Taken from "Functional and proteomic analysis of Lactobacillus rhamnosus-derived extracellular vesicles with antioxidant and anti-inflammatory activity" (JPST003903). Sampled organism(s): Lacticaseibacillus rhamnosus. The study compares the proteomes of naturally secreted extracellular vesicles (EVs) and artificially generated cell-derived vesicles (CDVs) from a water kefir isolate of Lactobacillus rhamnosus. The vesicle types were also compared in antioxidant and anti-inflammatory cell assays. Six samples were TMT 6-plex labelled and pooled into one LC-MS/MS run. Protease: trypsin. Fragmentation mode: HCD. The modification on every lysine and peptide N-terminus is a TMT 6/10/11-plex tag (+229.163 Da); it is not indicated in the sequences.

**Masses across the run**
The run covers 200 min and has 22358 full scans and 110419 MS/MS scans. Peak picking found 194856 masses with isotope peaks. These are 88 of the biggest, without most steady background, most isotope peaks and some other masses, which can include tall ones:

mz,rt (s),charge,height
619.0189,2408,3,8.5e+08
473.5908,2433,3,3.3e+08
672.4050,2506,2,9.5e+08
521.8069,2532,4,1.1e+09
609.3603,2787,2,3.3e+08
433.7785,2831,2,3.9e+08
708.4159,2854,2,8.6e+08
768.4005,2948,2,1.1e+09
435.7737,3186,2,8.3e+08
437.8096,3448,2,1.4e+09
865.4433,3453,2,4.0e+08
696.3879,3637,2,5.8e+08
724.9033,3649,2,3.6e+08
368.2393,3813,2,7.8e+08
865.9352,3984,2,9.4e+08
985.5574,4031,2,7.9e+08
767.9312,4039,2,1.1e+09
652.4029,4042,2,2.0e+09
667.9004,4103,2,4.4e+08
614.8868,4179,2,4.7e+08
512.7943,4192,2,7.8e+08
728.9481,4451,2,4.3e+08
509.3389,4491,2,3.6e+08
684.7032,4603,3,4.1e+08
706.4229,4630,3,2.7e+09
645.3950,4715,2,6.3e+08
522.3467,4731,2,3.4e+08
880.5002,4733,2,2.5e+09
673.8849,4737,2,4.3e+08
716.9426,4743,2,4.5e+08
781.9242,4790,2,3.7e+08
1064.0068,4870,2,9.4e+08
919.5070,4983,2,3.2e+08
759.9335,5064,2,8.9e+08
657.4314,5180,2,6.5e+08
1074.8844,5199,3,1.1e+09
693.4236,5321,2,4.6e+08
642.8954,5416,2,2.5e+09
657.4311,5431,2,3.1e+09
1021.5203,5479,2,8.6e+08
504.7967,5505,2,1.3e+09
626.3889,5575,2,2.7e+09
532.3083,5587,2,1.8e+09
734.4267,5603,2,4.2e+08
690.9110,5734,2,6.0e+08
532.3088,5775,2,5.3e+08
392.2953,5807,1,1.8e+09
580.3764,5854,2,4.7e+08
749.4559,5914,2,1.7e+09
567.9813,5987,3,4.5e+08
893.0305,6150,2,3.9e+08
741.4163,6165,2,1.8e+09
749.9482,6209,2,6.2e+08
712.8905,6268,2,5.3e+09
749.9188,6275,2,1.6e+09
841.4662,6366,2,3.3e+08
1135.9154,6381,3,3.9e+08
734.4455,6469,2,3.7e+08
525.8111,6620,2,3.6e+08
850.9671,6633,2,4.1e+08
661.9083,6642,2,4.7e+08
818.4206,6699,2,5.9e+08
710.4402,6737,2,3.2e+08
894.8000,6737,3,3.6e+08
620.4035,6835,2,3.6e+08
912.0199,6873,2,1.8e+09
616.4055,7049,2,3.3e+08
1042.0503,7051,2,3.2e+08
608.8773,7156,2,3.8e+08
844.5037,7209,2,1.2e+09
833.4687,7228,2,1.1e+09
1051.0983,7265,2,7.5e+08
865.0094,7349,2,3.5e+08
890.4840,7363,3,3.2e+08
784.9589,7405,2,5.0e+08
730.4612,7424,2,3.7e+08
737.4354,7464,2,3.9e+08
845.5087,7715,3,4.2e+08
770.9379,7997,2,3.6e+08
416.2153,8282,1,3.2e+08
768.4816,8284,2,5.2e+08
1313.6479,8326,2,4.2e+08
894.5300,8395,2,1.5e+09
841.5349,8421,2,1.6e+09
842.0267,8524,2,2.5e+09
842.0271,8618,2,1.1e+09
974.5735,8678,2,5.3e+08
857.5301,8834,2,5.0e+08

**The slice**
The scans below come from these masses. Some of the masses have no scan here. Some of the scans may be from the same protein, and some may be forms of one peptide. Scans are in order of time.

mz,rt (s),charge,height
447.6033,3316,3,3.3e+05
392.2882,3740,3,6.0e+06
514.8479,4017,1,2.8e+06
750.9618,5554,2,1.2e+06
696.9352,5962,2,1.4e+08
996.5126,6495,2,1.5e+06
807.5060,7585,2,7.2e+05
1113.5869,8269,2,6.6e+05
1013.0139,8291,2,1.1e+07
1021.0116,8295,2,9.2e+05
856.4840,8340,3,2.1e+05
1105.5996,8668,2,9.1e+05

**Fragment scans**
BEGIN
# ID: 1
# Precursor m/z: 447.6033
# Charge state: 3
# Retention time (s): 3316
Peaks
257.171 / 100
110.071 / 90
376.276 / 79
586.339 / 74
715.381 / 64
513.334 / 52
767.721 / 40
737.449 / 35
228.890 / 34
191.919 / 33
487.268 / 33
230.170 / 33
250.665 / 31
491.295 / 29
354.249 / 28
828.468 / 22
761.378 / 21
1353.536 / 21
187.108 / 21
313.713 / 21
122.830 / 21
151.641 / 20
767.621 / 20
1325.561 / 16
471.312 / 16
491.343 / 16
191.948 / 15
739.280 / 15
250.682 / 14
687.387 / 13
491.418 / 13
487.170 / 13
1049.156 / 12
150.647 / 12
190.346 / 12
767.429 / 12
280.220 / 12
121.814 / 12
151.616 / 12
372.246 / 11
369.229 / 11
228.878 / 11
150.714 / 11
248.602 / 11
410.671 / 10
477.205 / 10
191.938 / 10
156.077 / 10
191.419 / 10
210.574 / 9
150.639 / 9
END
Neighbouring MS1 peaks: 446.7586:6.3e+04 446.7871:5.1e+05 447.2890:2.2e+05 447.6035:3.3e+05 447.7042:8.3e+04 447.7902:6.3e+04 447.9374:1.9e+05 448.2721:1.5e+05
Call: AAVDELHK
Posterior probability: 98%
Labelled peaks: 110.071 imm(H); 230.170 tag ion; 257.171 y2++; 313.713 y3++; 369.229 y4-H2O++; 372.246 b2+; 376.276 y1+; 471.312 b3+; 513.334 y2+; 586.339 b4+; 687.387 a5+; 715.381 b5+; 737.449 y4-H2O+; 828.468 b6+

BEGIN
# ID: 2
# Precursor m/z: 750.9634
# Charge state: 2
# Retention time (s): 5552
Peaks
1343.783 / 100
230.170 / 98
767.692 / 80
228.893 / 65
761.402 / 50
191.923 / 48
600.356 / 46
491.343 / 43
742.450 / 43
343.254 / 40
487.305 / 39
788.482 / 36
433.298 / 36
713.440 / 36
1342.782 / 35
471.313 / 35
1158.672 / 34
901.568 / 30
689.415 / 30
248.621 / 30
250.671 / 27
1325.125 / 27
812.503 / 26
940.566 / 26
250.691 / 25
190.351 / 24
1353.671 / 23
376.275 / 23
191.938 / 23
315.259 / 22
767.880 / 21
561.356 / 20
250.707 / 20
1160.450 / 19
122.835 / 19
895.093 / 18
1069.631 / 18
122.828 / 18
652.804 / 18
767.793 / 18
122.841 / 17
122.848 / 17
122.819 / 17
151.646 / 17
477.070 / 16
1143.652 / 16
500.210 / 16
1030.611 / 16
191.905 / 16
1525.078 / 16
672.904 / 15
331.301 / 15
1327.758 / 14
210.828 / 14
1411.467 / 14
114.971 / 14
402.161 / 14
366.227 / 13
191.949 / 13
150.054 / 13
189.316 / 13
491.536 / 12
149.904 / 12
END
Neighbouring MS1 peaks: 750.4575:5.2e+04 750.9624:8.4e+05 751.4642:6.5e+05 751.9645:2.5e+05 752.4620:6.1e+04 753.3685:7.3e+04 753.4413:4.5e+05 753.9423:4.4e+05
Call: LQEIVQQGK
Posterior probability: 99%
Labelled peaks: 230.170 tag ion; 315.259 a1+; 343.254 b1+; 376.275 y1+; 433.298 y2+; 471.313 b2+; 561.356 y3+; 600.356 b3+; 689.415 y4+; 713.440 b4+; 742.450 precursor-NH3++; 788.482 y5+; 812.503 b5+; 901.568 y6+; 940.566 b6+; 1030.611 y7+; 1158.672 y8+

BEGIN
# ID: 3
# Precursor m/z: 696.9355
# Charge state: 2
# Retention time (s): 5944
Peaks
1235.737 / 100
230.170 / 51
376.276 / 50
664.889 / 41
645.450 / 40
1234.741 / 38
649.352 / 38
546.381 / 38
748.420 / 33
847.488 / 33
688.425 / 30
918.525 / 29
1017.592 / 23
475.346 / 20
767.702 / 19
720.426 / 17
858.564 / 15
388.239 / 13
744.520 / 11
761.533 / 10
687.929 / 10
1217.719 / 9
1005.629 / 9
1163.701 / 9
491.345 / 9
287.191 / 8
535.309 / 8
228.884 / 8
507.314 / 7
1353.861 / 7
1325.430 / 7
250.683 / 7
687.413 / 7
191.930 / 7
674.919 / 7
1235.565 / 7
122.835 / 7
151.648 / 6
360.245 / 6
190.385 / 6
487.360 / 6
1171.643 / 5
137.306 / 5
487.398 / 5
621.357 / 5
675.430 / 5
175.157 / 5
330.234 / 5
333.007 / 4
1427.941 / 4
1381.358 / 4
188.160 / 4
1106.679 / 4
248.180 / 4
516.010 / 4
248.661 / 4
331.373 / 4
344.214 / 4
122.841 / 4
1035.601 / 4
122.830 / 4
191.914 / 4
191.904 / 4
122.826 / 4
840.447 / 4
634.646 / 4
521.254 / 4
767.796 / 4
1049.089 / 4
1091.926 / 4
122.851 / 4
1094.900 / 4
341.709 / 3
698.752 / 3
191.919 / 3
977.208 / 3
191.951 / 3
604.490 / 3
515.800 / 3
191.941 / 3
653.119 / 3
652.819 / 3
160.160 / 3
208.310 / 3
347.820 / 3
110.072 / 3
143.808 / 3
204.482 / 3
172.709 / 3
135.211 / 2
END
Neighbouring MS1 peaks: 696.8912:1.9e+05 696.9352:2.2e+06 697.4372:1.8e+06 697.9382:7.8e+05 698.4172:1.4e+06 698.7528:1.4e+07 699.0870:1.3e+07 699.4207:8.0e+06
Call: GTFNVVAVK
Posterior probability: 99%
Labelled peaks: 230.170 tag ion; 287.191 b1+; 360.245 a2+; 376.276 y1+; 388.239 b2+; 475.346 y2+; 507.314 a3+; 535.309 b3+; 546.381 y3+; 621.357 a4+; 645.450 y4+; 649.352 b4+; 687.929 precursor-H2O++; 688.425 precursor-NH3++; 720.426 a5+; 744.520 y5+; 748.420 b5+; 847.488 b6+; 858.564 y6+; 918.525 b7+; 1005.629 y7+; 1017.592 b8+; 1106.679 y8+

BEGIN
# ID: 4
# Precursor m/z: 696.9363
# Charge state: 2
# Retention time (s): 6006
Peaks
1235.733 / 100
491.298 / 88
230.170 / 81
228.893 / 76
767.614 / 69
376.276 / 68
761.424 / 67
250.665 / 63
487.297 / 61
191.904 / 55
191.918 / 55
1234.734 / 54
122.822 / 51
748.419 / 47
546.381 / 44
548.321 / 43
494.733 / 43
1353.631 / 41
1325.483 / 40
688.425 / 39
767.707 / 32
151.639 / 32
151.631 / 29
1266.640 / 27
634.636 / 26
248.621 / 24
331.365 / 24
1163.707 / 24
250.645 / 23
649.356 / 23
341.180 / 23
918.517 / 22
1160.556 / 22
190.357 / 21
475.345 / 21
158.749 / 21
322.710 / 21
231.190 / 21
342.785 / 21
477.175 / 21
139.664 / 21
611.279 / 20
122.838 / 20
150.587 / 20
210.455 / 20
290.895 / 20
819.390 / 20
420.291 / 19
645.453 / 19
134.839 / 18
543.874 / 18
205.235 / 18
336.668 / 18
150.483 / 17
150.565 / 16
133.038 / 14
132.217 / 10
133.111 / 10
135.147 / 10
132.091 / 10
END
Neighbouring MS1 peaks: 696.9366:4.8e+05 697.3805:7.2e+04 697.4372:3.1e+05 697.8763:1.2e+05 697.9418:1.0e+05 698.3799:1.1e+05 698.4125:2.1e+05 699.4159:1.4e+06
Same precursor as scan 3. The peaks in common include that scan's b4+, b5+, b7+, y1+, y2+, y3+ and y4+.
Call: GTFNVVAVK
Posterior probability: 90%
Labelled peaks: 230.170 tag ion; 376.276 y1+; 475.345 y2+; 546.381 y3+; 645.453 y4+; 649.356 b4+; 688.425 precursor-NH3++; 748.419 b5+; 918.517 b7+

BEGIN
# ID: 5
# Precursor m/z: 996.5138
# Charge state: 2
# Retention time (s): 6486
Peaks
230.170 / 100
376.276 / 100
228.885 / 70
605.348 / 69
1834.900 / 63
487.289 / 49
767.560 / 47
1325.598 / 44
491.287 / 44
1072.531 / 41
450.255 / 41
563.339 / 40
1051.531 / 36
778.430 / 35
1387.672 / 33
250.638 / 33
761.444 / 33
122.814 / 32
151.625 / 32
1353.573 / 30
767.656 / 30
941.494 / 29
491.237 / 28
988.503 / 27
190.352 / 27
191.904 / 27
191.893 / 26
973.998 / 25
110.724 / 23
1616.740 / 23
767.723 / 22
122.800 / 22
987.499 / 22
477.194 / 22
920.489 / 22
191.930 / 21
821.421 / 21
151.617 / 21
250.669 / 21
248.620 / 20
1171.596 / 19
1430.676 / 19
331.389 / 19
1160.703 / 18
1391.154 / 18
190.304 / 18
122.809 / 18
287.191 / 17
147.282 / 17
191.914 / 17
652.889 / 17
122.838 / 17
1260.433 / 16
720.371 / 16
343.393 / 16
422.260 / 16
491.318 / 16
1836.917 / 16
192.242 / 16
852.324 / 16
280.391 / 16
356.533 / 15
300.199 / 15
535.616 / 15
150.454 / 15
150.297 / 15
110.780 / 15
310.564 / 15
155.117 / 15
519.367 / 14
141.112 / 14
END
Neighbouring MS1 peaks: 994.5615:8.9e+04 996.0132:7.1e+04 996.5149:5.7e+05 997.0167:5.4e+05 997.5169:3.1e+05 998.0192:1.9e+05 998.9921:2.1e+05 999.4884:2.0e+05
Call: GYLSQYMVTDNDK
Posterior probability: 99%
Labelled peaks: 230.170 tag ion; 287.191 b1+; 376.276 y1+; 422.260 a2+; 450.255 b2+; 563.339 b3+; 605.348 y3+; 720.371 y4+; 778.430 b5+; 821.421 y5+; 920.489 y6+; 941.494 b6+; 987.499 precursor-H2O++; 1051.531 y7+; 1072.531 b7+; 1171.596 b8+; 1387.672 b10+; 1616.740 b12+

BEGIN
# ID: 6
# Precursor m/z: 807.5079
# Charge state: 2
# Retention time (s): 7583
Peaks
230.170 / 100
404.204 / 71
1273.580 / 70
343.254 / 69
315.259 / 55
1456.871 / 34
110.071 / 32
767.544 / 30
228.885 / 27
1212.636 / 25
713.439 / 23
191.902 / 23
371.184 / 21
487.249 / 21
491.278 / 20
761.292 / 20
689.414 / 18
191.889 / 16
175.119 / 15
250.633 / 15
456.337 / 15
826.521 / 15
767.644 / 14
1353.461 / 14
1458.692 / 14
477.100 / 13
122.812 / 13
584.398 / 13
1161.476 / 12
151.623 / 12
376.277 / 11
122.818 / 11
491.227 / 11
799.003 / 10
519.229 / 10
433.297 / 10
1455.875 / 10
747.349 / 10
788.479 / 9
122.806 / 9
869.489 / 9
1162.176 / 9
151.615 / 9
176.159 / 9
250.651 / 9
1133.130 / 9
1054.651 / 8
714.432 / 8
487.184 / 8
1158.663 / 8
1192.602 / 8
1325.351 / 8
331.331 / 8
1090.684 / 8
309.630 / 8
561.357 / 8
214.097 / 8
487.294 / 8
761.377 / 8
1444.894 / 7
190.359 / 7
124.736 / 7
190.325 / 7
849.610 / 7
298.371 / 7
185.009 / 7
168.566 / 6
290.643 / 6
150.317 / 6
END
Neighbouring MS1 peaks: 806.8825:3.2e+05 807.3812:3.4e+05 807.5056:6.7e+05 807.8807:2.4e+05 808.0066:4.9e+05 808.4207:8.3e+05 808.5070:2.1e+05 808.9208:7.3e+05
Against scan 2, the neutral mass is about 113.09 Da heavier. Recurring here: scan 2's b1+, y1+, y2+, y3+, y4+, y5+ and y8+. Shifted by that mass: scan 2's b2+ to 584.398 (b3+ here), b3+ to 713.439 (b4+ here), b4+ to 826.521 (b5+ here).
Call: LLQEIVQQGK
Posterior probability: 99%
Labelled peaks: 230.170 tag ion; 315.259 a1+; 343.254 b1+; 376.277 y1+; 433.297 y2+; 456.337 b2+; 561.357 y3+; 584.398 b3+; 689.414 y4+; 713.439 b4+; 788.479 y5+; 826.521 b5+; 1158.663 y8+

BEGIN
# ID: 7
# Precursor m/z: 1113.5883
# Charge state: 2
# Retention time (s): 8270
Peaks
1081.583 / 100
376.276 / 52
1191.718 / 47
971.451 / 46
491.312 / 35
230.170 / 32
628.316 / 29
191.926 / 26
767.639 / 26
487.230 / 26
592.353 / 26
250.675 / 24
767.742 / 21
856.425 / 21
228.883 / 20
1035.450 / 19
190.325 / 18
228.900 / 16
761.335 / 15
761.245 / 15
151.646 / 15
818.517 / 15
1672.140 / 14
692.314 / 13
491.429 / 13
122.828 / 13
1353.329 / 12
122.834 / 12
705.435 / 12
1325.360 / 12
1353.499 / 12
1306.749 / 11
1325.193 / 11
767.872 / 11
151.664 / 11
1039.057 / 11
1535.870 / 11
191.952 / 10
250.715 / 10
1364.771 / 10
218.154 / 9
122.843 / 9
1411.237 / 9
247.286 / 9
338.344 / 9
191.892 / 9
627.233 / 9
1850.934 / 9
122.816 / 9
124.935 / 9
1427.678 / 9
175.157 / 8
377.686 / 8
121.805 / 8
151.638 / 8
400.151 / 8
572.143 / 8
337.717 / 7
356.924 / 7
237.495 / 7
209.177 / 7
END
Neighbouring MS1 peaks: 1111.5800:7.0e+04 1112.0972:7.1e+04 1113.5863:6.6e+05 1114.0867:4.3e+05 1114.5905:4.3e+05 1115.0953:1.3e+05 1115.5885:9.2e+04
Call: M(+15.99)EADLDDPYILITDK
Posterior probability: 99%
Labelled peaks: 230.170 tag ion; 376.276 y1+; 592.353 y3+; 628.316 b4-CH4SO+; 692.314 b4+; 705.435 y4+; 818.517 y5+; 856.425 b6-CH4SO+; 971.451 b7-CH4SO+; 1035.450 b7+; 1081.583 precursor-CH4SO++; 1191.718 y8+; 1306.749 y9+

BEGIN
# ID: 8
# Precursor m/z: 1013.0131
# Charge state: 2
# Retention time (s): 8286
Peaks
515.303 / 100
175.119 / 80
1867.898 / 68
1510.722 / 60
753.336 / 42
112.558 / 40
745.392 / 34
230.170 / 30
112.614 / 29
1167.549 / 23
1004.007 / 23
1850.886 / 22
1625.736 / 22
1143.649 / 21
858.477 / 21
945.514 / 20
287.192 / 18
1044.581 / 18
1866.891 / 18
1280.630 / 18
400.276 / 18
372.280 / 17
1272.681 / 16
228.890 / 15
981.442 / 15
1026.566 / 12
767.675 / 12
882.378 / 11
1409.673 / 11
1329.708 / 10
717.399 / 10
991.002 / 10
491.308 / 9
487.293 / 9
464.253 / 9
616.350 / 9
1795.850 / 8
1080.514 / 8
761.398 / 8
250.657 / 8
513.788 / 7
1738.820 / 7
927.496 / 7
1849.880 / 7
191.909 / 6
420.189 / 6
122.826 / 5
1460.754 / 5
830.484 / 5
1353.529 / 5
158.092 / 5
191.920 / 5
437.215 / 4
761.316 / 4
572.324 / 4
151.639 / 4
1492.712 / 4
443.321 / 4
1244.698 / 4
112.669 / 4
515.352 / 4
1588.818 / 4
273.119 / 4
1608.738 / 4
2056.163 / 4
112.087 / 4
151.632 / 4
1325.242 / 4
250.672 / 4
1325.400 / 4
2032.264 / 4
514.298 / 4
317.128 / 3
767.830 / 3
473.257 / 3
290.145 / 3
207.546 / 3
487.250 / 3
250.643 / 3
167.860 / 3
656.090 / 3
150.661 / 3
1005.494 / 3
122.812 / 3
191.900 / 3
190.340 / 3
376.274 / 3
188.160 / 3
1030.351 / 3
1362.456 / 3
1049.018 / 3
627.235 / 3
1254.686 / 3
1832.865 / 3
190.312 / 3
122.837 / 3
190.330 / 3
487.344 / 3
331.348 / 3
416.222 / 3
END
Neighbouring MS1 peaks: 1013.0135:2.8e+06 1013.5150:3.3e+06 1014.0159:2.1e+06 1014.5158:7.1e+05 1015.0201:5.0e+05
Call: GIDTELSVVEGMQFDR
Posterior probability: 99%
Labelled peaks: 112.087 imm(R-NH3); 158.092 y1-NH3+; 175.119 y1+; 230.170 tag ion; 273.119 y2-NH3+; 287.192 b1+; 290.145 y2+; 317.128 internal GMQ; 372.280 a2+; 400.276 b2+; 420.189 y3-NH3+; 437.215 y3+; 515.303 b3+; 616.350 b4+; 717.399 a5+; 745.392 b5+; 753.336 y6+; 830.484 a6+; 858.477 b6+; 882.378 y7+; 927.496 b7-H2O+; 945.514 b7+; 981.442 y8+; 1004.007 precursor-H2O++; 1026.566 b8-H2O+; 1044.581 b8+; 1080.514 y9+; 1143.649 b9+; 1167.549 y10+; 1244.698 a10+; 1254.686 b10-H2O+; 1272.681 b10+; 1280.630 y11+; 1329.708 b11+; 1409.673 y12+; 1460.754 b12+; 1492.712 y13-H2O+; 1510.722 y13+; 1588.818 b13+; 1625.736 y14+; 1738.820 y15+

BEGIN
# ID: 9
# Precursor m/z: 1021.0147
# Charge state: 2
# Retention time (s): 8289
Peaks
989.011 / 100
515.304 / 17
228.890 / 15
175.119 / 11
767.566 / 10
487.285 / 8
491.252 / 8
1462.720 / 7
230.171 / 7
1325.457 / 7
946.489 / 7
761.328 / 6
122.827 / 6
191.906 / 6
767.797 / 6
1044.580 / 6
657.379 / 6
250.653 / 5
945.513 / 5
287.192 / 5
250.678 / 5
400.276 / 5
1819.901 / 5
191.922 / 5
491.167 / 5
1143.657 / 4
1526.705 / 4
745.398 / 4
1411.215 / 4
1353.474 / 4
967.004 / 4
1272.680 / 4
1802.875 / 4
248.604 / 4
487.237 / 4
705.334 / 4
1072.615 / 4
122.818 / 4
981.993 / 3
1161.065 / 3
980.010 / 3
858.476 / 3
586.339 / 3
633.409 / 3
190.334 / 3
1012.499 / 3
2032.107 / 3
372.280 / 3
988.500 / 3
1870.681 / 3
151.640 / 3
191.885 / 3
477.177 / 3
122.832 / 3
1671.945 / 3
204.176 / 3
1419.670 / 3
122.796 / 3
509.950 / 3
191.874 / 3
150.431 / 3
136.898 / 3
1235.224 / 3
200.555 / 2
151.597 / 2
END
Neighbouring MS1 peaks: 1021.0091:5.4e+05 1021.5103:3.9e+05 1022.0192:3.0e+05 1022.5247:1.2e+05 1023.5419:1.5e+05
Against scan 8, this peptide measures about 16.00 Da heavier. Shared peaks include scan 8's b3+, b5+, b6+, b7+, b8+, b9+, b10+ and y1+. Shifted by that mass: that scan's y13+ to 1526.705.
Call: GIDTELSVVEGM(+15.99)QFDR
Posterior probability: 99%
Labelled peaks: 175.119 y1+; 230.171 tag ion; 287.192 b1+; 372.280 a2+; 400.276 b2+; 515.304 b3+; 705.334 y6-CH4SO+; 745.398 b5+; 858.476 b6+; 945.513 b7+; 989.011 precursor-CH4SO++; 1012.499 precursor-NH3++; 1044.580 b8+; 1143.657 b9+; 1272.680 b10+; 1462.720 y13-CH4SO+; 1526.705 y13+

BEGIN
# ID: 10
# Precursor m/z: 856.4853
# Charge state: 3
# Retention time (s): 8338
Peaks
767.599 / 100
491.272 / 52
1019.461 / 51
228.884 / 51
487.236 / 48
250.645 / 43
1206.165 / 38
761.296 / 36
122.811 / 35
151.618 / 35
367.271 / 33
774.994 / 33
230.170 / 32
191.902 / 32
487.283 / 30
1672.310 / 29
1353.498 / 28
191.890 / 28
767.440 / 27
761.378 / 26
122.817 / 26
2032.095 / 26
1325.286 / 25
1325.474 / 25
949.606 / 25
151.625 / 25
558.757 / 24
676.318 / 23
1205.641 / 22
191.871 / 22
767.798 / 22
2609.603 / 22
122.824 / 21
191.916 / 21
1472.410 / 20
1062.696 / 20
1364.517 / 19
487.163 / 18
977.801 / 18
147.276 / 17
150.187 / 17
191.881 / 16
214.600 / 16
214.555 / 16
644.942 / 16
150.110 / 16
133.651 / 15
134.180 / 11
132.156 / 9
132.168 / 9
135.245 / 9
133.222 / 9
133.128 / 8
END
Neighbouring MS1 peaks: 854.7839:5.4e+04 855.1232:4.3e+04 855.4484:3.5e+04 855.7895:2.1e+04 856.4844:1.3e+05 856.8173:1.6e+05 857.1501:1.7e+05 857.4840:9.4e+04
Call: MEADLDDPYILITDKK
Posterior probability: 90%
Labelled peaks: 230.170 tag ion; 367.271 y2++; 644.942 y7++; 676.318 b4+; 774.994 y9++; 949.606 y4+; 1019.461 b7+; 1062.696 y5+

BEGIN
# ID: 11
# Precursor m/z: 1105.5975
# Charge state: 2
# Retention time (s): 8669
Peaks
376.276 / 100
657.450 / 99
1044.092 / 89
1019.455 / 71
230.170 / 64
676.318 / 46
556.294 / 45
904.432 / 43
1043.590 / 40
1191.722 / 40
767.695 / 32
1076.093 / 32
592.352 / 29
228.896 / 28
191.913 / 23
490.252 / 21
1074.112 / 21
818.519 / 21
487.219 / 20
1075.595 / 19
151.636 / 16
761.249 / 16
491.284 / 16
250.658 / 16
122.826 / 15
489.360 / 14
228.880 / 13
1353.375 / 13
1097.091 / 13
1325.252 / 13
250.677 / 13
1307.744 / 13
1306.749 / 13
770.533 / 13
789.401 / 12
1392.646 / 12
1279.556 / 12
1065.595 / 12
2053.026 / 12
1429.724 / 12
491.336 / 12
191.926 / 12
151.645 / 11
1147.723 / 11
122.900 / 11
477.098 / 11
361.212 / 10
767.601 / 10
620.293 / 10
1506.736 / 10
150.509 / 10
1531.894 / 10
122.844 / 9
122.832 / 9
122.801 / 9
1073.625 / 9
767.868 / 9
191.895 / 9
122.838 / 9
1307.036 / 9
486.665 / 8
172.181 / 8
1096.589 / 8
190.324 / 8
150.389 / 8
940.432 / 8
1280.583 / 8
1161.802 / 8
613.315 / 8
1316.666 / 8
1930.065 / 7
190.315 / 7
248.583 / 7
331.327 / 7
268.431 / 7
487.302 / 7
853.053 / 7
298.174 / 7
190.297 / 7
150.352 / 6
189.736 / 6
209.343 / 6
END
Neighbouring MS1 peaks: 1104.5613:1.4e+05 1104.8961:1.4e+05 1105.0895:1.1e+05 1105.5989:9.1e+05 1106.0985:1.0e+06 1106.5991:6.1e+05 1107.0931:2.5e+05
Relative to scan 7, this peptide measures about 15.98 Da lighter. The peaks in common include that scan's y1+, y3+, y5+, y8+ and y9+. Moved by the same mass: that scan's b4+ to 676.318, b7+ to 1019.455.
Call: MEADLDDPYILITDK
Posterior probability: 90%
Labelled peaks: 230.170 tag ion; 361.212 b1+; 376.276 y1+; 490.252 b2+; 592.352 y3+; 676.318 b4+; 789.401 b5+; 818.519 y5+; 904.432 b6+; 1019.455 b7+; 1096.589 precursor-H2O++; 1097.091 precursor-H2O++ 13C; 1191.722 y8+; 1306.749 y9+; 1307.744 y9+ 13C; 1392.646 b10+

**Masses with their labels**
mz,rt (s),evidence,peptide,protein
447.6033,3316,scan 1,AAVDELHK,groL
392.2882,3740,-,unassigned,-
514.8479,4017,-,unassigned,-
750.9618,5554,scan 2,LQEIVQQGK,groL
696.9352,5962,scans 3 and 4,GTFNVVAVK,groL
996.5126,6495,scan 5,GYLSQYMVTDNDK,groL
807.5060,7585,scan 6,LLQEIVQQGK,groL
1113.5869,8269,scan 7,M(+15.99)EADLDDPYILITDK,groL
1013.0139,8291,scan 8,GIDTELSVVEGMQFDR,groL
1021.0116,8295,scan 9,GIDTELSVVEGM(+15.99)QFDR,groL
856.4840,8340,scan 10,MEADLDDPYILITDKK,groL
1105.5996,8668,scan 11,MEADLDDPYILITDK,groL

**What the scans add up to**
- Scans 1, 2, 3, 4, 5, 6, 7, 8, 9, 10 and 11: 8 peptides of Chaperonin GroEL (groL, A0AAP8J127). These scans cover residues 125-132, 180-224, 234-243 and 267-275 of its 544 residues.